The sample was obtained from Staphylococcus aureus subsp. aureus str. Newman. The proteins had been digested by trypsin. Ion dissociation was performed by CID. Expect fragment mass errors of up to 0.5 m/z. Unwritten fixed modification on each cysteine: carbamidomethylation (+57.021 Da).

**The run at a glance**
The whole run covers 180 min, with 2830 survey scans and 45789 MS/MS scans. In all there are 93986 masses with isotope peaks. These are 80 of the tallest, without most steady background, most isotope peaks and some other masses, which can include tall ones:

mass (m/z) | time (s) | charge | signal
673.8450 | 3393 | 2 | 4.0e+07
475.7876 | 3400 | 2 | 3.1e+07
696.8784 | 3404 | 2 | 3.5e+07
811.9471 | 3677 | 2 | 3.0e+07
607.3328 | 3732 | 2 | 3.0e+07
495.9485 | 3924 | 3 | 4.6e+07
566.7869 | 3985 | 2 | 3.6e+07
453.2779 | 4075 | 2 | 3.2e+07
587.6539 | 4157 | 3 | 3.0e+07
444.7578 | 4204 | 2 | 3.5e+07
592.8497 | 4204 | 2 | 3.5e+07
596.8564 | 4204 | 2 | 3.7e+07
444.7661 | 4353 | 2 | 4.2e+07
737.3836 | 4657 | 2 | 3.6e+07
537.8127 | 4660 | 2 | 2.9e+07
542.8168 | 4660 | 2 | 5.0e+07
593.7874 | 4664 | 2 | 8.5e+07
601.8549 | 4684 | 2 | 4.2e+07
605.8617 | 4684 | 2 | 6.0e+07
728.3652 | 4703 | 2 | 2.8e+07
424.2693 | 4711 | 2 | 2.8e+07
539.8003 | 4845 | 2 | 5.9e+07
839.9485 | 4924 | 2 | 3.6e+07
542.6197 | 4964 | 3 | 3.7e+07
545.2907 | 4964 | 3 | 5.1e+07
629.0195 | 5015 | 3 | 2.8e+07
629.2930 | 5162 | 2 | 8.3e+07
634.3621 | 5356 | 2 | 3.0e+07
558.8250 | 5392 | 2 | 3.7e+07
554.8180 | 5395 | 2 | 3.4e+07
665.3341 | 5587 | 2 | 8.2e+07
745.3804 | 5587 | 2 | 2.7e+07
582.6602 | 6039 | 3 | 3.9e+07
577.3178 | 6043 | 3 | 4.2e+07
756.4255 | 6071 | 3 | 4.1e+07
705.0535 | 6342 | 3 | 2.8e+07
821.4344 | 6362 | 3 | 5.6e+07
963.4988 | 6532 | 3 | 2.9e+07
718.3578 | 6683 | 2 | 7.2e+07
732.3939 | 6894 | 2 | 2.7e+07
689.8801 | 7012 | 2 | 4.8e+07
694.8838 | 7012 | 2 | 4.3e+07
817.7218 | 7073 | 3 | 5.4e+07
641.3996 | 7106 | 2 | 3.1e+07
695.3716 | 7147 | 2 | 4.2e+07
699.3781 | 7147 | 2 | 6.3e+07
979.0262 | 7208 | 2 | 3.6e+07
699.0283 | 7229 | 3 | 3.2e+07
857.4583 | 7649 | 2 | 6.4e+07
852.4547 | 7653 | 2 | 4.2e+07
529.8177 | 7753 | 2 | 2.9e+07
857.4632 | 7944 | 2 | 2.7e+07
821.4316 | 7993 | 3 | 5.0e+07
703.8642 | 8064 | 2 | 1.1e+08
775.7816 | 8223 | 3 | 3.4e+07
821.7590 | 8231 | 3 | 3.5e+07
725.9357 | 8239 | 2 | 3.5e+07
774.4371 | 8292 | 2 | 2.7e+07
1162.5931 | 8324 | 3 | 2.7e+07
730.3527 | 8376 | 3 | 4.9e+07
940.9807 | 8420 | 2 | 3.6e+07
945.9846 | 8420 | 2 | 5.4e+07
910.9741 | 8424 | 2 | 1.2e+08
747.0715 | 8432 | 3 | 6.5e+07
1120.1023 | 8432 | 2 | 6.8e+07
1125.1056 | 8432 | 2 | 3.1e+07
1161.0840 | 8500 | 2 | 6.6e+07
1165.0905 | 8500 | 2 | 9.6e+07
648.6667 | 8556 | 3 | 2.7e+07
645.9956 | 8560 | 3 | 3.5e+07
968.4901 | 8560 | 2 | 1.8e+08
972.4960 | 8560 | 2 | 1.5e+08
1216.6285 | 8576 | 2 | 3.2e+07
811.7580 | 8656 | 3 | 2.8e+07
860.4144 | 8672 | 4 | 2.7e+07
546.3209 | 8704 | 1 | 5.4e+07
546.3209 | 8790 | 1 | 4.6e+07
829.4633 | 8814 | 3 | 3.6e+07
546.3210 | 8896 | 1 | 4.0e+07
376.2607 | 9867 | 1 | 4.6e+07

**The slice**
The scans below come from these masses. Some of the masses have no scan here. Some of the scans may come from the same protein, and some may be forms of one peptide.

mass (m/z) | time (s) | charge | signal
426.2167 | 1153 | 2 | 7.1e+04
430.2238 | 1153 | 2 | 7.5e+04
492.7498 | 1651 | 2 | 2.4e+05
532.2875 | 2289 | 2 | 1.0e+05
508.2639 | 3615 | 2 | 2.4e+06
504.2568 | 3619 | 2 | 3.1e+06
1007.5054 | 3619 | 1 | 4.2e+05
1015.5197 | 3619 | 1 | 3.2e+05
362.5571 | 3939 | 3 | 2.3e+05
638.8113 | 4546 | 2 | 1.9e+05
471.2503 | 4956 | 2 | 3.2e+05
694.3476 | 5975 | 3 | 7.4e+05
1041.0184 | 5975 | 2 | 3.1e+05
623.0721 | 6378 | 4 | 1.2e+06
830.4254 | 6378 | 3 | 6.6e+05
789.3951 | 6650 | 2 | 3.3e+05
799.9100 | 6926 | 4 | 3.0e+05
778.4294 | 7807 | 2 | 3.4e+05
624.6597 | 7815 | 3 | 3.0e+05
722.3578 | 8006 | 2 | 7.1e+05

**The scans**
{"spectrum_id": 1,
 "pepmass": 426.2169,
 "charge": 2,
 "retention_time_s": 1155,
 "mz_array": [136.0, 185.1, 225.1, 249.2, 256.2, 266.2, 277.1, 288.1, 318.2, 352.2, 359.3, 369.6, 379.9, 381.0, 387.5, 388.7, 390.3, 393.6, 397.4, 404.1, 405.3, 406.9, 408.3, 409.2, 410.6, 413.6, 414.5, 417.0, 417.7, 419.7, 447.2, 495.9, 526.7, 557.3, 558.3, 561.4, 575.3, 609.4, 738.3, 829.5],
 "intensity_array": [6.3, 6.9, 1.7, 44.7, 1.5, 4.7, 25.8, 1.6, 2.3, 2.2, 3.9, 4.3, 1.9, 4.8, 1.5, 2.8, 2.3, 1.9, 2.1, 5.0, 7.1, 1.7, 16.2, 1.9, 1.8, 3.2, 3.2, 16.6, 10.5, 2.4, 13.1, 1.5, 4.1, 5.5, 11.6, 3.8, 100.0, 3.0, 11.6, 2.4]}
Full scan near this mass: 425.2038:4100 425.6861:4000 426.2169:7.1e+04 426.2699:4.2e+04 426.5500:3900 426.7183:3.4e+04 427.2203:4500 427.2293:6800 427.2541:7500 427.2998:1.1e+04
Interpretation: LYQENGK
Est. probability: 0.98
Assigned peaks:
318.2: y3
447.2: y4
575.3: y5
738.3: y6
277.1: b2
405.3: b3
557.3: y5-H2O
558.3: y5-NH3
249.2: a2
417.0: p-H2O 2+
136.0: Y immonium

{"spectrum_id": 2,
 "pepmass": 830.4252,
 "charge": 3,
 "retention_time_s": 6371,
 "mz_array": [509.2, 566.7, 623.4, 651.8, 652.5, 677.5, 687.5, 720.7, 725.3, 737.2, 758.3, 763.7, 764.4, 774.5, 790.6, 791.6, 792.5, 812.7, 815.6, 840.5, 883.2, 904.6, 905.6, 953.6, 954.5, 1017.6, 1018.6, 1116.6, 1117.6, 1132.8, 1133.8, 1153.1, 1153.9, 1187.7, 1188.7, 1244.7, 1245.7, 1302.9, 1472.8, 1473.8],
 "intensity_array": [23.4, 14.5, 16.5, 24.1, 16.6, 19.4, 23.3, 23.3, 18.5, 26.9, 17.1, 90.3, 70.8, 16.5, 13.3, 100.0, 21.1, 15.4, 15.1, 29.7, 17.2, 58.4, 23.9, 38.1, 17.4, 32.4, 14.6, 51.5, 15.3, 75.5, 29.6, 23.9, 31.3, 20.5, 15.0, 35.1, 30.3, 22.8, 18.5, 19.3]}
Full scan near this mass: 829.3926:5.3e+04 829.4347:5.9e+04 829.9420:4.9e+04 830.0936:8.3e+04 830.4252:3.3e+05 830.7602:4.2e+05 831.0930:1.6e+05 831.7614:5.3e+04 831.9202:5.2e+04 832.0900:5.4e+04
Interpretation: AEER[+10.0083]NDDLYAGIDLINNK[+8.0142]LER[+10.0083]
Est. probability: 0.99
Assigned peaks:
677.5: y5
791.6: y6
904.6: y7
1017.6: y8
1132.8: y9
1302.9: y11
687.5: y12 2+
883.2: y15 2+
725.3: b6
840.5: b7
953.6: b8
1116.6: b9
1187.7: b10
1244.7: b11
1472.8: b13
737.2: b13 2+
1153.1: b20 2+
774.5: y6-NH3
792.5: y6 iso1
905.6: y7 iso1
954.5: b8 iso1
1018.6: y8 iso1
1117.6: b9 iso1
1133.8: y9 iso1
1188.7: b10 iso1
1245.7: b11 iso1
1473.8: b13 iso1

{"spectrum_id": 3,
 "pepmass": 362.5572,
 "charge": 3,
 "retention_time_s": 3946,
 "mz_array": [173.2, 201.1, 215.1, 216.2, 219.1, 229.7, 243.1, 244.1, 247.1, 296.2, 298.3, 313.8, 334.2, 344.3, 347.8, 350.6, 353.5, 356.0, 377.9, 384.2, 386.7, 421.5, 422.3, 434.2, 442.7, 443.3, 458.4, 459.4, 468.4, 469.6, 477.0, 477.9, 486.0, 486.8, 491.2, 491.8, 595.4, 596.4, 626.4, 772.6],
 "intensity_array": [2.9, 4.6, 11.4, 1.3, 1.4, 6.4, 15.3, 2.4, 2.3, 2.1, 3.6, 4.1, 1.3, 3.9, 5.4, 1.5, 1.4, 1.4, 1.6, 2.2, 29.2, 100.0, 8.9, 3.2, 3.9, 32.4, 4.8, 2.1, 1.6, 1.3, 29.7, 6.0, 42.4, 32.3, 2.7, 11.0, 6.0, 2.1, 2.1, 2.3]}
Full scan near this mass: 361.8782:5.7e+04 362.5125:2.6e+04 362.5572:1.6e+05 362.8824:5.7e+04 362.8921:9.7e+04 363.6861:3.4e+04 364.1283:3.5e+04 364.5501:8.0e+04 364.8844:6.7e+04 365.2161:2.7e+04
Interpretation: LSLPGVNIHK[+8.0142]
Est. probability: 0.60
Assigned peaks:
772.6: y7
386.7: y7 2+
443.3: y8 2+
201.1: b2
468.4: b5
173.2: a2

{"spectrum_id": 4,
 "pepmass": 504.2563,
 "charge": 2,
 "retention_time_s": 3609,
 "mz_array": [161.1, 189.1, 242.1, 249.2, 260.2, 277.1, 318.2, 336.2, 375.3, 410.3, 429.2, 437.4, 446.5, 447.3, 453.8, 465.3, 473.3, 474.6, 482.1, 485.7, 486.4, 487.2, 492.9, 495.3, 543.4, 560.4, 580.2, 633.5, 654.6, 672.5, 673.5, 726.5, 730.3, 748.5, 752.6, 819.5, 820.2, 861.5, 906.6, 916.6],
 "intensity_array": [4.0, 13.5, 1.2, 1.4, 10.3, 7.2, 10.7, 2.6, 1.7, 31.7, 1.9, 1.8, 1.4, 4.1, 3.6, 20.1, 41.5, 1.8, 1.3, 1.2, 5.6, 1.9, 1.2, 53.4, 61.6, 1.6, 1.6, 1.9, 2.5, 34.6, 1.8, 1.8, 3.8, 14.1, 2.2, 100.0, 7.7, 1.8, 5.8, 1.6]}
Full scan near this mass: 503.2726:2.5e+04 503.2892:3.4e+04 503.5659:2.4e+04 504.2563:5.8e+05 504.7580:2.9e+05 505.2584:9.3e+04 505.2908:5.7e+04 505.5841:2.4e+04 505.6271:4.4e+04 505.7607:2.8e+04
Interpretation: TSFEPADLK
Est. probability: 0.99
Assigned peaks:
260.2: y2
543.4: y5
672.5: y6
819.5: y7
410.3: y7 2+
906.6: y8
453.8: y8 2+
189.1: b2
336.2: b3
465.3: b4
748.5: b7
654.6: y6-H2O
318.2: b3-H2O
447.3: b4-H2O
730.3: b7-H2O
161.1: a2
495.3: p-H2O 2+
673.5: y6 iso1

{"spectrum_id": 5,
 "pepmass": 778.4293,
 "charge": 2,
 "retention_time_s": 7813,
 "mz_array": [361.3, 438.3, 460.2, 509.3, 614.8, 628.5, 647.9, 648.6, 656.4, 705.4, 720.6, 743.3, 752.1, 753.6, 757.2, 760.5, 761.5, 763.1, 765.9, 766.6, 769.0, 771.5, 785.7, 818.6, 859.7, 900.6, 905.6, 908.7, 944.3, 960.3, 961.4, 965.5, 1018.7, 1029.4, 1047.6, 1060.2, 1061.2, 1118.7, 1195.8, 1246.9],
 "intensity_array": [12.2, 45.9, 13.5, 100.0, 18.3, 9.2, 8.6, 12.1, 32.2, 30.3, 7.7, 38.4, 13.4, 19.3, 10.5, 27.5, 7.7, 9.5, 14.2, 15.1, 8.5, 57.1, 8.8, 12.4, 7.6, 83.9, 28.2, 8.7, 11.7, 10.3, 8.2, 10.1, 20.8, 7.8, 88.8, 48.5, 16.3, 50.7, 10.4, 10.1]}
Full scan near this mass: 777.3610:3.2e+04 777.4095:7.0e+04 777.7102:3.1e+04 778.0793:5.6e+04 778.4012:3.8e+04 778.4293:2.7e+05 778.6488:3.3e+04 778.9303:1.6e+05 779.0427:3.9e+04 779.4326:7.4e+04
Interpretation: LNFYISLGGPVTFK
Est. probability: 0.90
Assigned peaks:
648.6: y6
705.4: y7
818.6: y8
905.6: y9
1018.7: y10
908.7: b8
965.5: b9
720.6: b6-H2O

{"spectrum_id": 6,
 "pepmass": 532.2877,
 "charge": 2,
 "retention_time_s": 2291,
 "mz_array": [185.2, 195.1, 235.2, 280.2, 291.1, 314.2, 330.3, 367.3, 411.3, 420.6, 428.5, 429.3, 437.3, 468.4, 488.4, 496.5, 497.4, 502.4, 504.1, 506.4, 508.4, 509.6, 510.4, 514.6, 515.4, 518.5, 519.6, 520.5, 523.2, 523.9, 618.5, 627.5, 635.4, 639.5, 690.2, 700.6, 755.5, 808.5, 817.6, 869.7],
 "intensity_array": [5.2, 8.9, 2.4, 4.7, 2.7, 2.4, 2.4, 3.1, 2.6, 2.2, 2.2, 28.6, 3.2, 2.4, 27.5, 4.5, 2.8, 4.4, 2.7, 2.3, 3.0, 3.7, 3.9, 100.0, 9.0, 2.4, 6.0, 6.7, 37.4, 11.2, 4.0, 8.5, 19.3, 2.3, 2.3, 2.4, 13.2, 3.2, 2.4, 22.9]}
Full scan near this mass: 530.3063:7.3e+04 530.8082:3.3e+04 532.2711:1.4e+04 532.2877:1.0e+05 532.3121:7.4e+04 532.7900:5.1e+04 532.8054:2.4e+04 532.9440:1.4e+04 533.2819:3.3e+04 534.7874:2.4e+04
Interpretation: GHNQVVPFR[+10.0083]
Est. probability: 0.99
Assigned peaks:
185.2: y1
429.3: y3
627.5: y5
755.5: y6
869.7: y7
195.1: b2
437.3: b4
635.4: b6
411.3: y3-H2O
510.4: y4-H2O
291.1: b3-H2O
618.5: b6-NH3
523.2: p-H2O 2+

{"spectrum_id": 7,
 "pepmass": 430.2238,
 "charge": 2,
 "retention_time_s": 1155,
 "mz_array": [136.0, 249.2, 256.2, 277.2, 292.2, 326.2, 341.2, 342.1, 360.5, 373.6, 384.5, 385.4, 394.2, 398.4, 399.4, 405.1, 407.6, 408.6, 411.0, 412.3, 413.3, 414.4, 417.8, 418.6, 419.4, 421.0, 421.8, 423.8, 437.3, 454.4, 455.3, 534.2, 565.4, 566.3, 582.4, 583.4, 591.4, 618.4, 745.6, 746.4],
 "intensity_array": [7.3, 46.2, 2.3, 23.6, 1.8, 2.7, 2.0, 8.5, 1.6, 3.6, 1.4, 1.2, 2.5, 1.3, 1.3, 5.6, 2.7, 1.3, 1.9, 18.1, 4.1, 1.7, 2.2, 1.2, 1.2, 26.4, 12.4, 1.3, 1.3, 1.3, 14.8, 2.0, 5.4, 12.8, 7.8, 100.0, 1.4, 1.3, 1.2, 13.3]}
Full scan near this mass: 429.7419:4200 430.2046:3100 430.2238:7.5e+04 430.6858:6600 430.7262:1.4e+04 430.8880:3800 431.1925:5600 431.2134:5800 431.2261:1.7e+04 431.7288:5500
Relative to scan 1, this peptide measures about 8.01 Da heavier. Recurring here: scan 1's b2 and b3. Shifted by that mass: scan 1's y3 to 326.2, y4 to 455.3, y5 to 583.4, y6 to 746.4.
Interpretation: LYQENGK[+8.0142]
Est. probability: 0.98
Assigned peaks:
326.2: y3
455.3: y4
583.4: y5
746.4: y6
373.6: y6 2+
277.2: b2
405.1: b3
565.4: y5-H2O
566.3: y5-NH3
249.2: a2
421.0: p-H2O 2+
136.0: Y immonium

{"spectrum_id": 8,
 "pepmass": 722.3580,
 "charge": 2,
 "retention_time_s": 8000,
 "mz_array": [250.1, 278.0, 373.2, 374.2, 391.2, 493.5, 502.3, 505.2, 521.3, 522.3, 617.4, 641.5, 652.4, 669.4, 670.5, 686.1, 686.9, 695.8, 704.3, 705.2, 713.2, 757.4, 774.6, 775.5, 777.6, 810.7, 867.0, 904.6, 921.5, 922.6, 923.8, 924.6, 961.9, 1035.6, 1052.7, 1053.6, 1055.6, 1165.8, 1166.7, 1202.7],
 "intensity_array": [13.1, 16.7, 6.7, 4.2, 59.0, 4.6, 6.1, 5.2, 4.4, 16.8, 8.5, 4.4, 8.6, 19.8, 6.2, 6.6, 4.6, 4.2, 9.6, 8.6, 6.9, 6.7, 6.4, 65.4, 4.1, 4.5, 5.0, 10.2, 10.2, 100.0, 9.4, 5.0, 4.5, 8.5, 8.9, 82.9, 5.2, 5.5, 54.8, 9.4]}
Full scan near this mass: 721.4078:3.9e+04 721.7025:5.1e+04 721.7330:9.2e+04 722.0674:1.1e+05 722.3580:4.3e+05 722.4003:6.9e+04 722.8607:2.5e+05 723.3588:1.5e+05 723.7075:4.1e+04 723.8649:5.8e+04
Interpretation: NYLMFGTDLFSK[+8.0142]
Est. probability: 0.99
Assigned peaks:
502.3: y4
617.4: y5
775.5: y7
922.6: y8
1053.6: y9
1166.7: y10
278.0: b2
391.2: b3
522.3: b4
669.4: b5
1055.6: b9
1202.7: b10
757.4: y7-H2O
904.6: y8-H2O
1035.6: y9-H2O
373.2: b3-H2O
505.2: b4-NH3
652.4: b5-NH3
250.1: a2
641.5: a5
670.5: b5 iso1

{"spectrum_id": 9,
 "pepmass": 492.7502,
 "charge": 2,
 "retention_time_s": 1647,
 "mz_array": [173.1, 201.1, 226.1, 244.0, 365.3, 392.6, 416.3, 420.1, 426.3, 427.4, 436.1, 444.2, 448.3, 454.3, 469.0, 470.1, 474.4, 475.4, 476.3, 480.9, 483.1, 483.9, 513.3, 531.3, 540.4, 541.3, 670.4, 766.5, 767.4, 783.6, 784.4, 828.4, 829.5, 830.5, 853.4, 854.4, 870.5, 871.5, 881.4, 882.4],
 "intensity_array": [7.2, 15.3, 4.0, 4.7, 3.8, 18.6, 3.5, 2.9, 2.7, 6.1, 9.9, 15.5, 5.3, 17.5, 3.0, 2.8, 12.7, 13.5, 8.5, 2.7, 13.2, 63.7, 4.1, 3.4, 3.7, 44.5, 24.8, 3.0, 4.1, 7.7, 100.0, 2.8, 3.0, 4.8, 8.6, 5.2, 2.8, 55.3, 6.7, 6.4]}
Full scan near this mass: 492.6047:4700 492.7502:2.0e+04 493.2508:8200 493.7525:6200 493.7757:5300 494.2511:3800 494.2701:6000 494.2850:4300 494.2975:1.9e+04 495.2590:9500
Interpretation: ISNESPMAK[+8.0142]
Est. probability: 0.99
Assigned peaks:
226.1: y2
454.3: y4
541.3: y5
670.4: y6
784.4: y7
392.6: y7 2+
871.5: y8
436.1: y8 2+
201.1: b2
444.2: b4
531.3: b5
830.5: b8
766.5: y7-H2O
767.4: y7-NH3
853.4: y8-H2O
426.3: b4-H2O
513.3: b5-H2O
173.1: a2
416.3: a4
483.9: p-H2O 2+

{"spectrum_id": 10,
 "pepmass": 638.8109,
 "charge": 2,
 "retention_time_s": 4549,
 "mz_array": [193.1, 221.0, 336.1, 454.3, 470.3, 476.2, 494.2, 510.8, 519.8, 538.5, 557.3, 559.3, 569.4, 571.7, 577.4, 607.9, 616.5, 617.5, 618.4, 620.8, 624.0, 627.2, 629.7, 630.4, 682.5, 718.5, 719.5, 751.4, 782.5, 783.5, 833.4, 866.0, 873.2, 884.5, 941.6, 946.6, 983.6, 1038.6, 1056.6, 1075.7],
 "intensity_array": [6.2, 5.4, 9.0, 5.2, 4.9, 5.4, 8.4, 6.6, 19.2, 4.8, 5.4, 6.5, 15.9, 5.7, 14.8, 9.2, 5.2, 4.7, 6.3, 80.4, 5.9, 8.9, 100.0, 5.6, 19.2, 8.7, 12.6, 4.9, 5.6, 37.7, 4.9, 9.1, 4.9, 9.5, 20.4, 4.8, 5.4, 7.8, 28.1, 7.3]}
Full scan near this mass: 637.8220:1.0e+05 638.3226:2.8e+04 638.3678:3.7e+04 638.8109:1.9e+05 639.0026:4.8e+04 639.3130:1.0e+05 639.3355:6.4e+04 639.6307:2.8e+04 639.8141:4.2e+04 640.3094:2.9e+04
Interpretation: GYDGTTLDDIAK[+8.0142]
Est. probability: 0.99
Assigned peaks:
454.3: y4
569.4: y5
682.5: y6
783.5: y7
884.5: y8
941.6: y9
1056.6: y10
221.0: b2
336.1: b3
494.2: b5
1038.6: y10-H2O
519.8: y10-H2O 2+
476.2: b5-H2O
193.1: a2
629.7: p-H2O 2+

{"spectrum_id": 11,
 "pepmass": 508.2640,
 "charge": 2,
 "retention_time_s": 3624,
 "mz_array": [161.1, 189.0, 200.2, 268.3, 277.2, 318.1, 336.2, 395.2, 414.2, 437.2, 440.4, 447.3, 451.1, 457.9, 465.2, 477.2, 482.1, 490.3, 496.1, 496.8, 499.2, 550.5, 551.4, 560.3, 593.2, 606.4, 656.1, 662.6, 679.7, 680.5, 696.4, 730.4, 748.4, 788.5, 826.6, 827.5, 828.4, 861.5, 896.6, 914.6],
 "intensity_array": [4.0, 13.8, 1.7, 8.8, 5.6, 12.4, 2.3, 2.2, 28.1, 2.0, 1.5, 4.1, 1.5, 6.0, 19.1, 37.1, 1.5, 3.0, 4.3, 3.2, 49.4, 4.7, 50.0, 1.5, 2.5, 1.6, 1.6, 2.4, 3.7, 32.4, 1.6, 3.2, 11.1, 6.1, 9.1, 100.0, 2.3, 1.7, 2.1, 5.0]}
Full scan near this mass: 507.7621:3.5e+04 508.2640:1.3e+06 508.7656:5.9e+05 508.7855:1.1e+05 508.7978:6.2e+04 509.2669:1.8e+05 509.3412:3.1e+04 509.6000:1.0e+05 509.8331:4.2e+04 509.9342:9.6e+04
Compared with scan 4, the neutral mass is about 8.02 Da heavier. Recurring here: scan 4's b2, b3, b4 and b7. Moved by the same mass, divided by the ion's charge: that scan's y2 to 268.3, y5 to 551.4, y6 to 680.5, y7 to 827.5, y7 2+ to 414.2.
Interpretation: TSFEPADLK[+8.0142]
Est. probability: 0.99
Assigned peaks:
268.3: y2
551.4: y5
680.5: y6
827.5: y7
414.2: y7 2+
914.6: y8
457.9: y8 2+
189.0: b2
336.2: b3
465.2: b4
748.4: b7
861.5: b8
662.6: y6-H2O
896.6: y8-H2O
318.1: b3-H2O
447.3: b4-H2O
730.4: b7-H2O
161.1: a2
499.2: p-H2O 2+
828.4: y7 iso1

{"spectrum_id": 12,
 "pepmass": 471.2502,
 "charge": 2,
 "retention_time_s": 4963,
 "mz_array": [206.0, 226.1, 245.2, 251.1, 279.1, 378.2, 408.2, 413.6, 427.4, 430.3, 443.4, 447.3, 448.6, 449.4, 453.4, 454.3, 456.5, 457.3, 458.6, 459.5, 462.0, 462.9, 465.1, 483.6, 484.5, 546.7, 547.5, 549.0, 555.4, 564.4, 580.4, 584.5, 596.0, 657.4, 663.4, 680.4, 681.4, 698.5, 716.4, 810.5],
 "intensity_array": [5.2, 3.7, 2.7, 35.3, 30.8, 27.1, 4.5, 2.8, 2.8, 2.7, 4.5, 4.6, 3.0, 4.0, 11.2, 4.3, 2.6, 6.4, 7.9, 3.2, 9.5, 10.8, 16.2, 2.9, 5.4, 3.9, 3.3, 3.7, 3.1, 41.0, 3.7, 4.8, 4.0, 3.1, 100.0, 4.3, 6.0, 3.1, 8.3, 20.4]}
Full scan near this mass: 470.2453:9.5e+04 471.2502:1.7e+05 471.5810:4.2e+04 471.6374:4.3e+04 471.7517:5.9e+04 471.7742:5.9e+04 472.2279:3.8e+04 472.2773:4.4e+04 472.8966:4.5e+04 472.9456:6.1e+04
Interpretation: MFVVGFNK
Est. probability: 0.99
Assigned peaks:
408.2: y3
465.1: y4
564.4: y5
663.4: y6
810.5: y7
279.1: b2
378.2: b3
681.4: b6
251.1: a2
462.0: p-H2O 2+

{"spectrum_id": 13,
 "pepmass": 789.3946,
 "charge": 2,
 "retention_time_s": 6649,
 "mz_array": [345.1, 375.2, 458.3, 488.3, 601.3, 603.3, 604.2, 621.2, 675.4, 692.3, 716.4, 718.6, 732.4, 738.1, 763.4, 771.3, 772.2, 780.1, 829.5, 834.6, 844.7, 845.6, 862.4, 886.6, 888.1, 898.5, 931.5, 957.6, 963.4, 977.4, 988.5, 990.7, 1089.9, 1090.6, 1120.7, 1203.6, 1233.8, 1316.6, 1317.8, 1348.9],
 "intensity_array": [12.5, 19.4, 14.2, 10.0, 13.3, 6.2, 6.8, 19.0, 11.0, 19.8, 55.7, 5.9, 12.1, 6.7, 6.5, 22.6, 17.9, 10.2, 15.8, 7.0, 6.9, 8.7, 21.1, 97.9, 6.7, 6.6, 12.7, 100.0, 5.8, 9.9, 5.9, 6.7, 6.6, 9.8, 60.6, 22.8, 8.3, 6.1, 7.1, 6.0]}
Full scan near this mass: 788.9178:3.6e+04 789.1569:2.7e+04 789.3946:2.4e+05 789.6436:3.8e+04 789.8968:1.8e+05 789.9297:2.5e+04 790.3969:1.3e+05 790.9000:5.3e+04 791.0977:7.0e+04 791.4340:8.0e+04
Interpretation: NDDLYAGIDLINNK
Est. probability: 0.99
Assigned peaks:
375.2: y3
488.3: y4
601.3: y5
716.4: y6
829.5: y7
886.6: y8
957.6: y9
1120.7: y10
1233.8: y11
1348.9: y12
345.1: b3
458.3: b4
621.2: b5
692.3: b6
862.4: b8
977.4: b9
1090.6: b10
1203.6: b11
1317.8: b12
603.3: b5-H2O
604.2: b5-NH3
732.4: y13 2+ or b7-NH3

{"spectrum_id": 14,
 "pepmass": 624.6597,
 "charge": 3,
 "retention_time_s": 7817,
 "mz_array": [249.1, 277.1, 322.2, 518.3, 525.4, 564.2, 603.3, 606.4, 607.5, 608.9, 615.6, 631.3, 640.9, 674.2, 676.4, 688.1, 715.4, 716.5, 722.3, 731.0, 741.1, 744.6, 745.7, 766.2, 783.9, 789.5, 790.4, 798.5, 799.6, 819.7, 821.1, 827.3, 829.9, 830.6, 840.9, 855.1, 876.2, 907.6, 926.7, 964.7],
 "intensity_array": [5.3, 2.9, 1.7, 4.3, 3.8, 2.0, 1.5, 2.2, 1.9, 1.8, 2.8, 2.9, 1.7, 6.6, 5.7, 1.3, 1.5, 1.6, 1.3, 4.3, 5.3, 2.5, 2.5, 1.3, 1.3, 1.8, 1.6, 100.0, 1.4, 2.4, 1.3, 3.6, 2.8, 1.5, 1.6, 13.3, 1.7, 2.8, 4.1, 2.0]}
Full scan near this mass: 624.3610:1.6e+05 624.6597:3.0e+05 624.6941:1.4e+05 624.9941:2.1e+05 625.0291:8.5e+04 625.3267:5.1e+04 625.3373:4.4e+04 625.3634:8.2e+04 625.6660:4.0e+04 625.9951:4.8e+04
Interpretation: YLDEALEEYINDLK[+8.0142]K[+8.0142]
Est. probability: 0.90
Assigned peaks:
676.4: y11 2+
741.1: y12 2+
798.5: y13 2+
855.1: y14 2+
277.1: b2
249.1: a2

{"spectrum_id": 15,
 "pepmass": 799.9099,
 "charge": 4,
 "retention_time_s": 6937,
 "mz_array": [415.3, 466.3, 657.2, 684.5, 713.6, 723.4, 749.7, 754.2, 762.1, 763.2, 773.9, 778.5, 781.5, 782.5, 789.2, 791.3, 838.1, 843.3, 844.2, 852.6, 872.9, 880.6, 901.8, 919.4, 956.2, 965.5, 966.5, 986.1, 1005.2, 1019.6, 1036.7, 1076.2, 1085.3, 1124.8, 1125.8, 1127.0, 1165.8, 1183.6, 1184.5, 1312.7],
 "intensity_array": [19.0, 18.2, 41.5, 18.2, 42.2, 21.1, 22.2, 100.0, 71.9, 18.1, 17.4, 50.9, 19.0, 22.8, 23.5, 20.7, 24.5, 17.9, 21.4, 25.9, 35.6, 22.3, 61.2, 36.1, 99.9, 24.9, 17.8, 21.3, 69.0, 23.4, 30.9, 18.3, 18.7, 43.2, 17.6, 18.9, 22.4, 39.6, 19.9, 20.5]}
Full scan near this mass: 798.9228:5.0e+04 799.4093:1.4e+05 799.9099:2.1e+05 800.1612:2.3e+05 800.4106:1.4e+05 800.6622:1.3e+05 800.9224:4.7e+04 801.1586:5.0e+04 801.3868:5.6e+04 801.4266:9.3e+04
Interpretation: SPFYSHLITLTNHYPFTLDEK[+8.0142]DATIEK[+8.0142]
Est. probability: 0.99
Assigned peaks:
684.5: y6
713.6: y12 2+
762.1: y13 2+
843.3: y14 2+
1019.6: y17 2+
1076.2: y18 2+
1127.0: y19 2+
1183.6: y20 2+
789.2: y20 3+
872.9: y22 3+
901.8: y23 3+
956.2: y24 3+
1005.2: y25 3+
838.1: b14 2+
1124.8: b19 2+

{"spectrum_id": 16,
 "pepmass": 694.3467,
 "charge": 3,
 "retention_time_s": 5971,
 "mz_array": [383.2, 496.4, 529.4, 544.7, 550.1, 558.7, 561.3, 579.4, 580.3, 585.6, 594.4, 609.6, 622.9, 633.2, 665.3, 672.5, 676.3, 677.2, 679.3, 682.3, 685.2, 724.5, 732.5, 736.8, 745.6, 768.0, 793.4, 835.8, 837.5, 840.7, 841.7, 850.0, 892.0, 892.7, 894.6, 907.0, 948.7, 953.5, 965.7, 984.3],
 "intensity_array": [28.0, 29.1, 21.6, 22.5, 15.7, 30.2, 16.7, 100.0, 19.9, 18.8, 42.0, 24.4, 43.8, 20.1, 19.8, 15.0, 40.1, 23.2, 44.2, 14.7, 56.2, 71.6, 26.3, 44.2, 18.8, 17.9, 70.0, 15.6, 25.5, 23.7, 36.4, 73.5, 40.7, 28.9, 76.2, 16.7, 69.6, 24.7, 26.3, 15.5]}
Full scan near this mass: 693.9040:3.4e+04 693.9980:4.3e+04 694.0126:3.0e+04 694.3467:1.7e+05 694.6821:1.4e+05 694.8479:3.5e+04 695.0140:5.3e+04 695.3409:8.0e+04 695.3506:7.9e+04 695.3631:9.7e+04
Against scan 2, this peptide measures about 408.24 Da lighter. The peaks in common include scan 2's b8. Shifted by that mass: that scan's y6 to 383.2 (y3 here), y7 to 496.4 (y4 here), y8 to 609.6 (y5 here), y9 to 724.5 (y6 here), y11 to 894.6 (y8 here).
Interpretation: AEER[+10.0083]NDDLYAGIDLINNK[+8.0142]
Est. probability: 0.99
Assigned peaks:
383.2: y3
496.4: y4
609.6: y5
724.5: y6
837.5: y7
894.6: y8
965.7: y9
953.5: b8
558.7: b9 2+
594.4: b10 2+
622.9: b11 2+
850.0: b15 2+
907.0: b16 2+
550.1: b9-H2O 2+
585.6: b10-H2O 2+
679.3: b12 2+ or y12 2+
736.8: y13 2+ or b13 2+
793.4: b14 2+ or y14 2+

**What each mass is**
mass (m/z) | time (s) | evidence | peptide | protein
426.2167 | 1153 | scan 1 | LYQENGK | Uncharacterized protein (A0A0H3KHB9)
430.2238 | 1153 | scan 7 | LYQENGK[+8.0142] | Uncharacterized protein (A0A0H3KHB9)
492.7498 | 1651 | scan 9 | ISNESPMAK[+8.0142] | greA
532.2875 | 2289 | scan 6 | GHNQVVPFR[+10.0083] | ltaS
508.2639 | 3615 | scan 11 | TSFEPADLK[+8.0142] | Uncharacterized protein (A0A0H3KHB9)
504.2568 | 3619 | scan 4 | TSFEPADLK | Uncharacterized protein (A0A0H3KHB9)
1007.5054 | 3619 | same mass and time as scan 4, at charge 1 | TSFEPADLK | Uncharacterized protein (A0A0H3KHB9)
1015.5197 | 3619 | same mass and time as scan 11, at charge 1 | TSFEPADLK[+8.0142] | Uncharacterized protein (A0A0H3KHB9)
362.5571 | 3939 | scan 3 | LSLPGVNIHK[+8.0142] (uncertain) | fur, if the peptide is right
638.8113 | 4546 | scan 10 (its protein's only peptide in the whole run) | GYDGTTLDDIAK[+8.0142] | icaR (rests on one peptide)
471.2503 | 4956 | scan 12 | MFVVGFNK | TatD related DNase (A0A0H3KEI4)
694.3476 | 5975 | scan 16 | AEER[+10.0083]NDDLYAGIDLINNK[+8.0142] | hpf
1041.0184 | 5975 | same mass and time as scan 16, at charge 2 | AEER[+10.0083]NDDLYAGIDLINNK[+8.0142] | hpf
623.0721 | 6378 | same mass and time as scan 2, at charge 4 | AEER[+10.0083]NDDLYAGIDLINNK[+8.0142]LER[+10.0083] | hpf
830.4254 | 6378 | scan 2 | AEER[+10.0083]NDDLYAGIDLINNK[+8.0142]LER[+10.0083] | hpf
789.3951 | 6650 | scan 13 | NDDLYAGIDLINNK | hpf
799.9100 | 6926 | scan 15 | SPFYSHLITLTNHYPFTLDEK[+8.0142]DATIEK[+8.0142] | ltaS
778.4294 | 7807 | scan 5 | LNFYISLGGPVTFK | TatD related DNase (A0A0H3KEI4)
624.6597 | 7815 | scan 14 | YLDEALEEYINDLK[+8.0142]K[+8.0142] | ltaS
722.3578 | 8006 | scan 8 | NYLMFGTDLFSK[+8.0142] | ltaS

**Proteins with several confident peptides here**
- Scans 1, 4, 7 and 11: 2 peptides of Uncharacterized protein (NWMN_1746, A0A0H3KHB9). These scans cover residues 154-169 of its 199 residues.
- Scans 2, 13 and 16: 3 peptides of Ribosome hibernation promotion factor (hpf, Q99VM3). These scans cover residues 67-87 of its 190 residues.
- Scans 5 and 12: 2 peptides of TatD related DNase (NWMN_0454, A0A0H3KEI4). These scans cover residues 33-40 and 169-182 of its 257 residues.
- Scans 6, 8, 14 and 15: 4 peptides of Lipoteichoic acid synthase (ltaS, Q99VQ4). These scans cover residues 404-430, 447-461 and 543-563 of its 646 residues.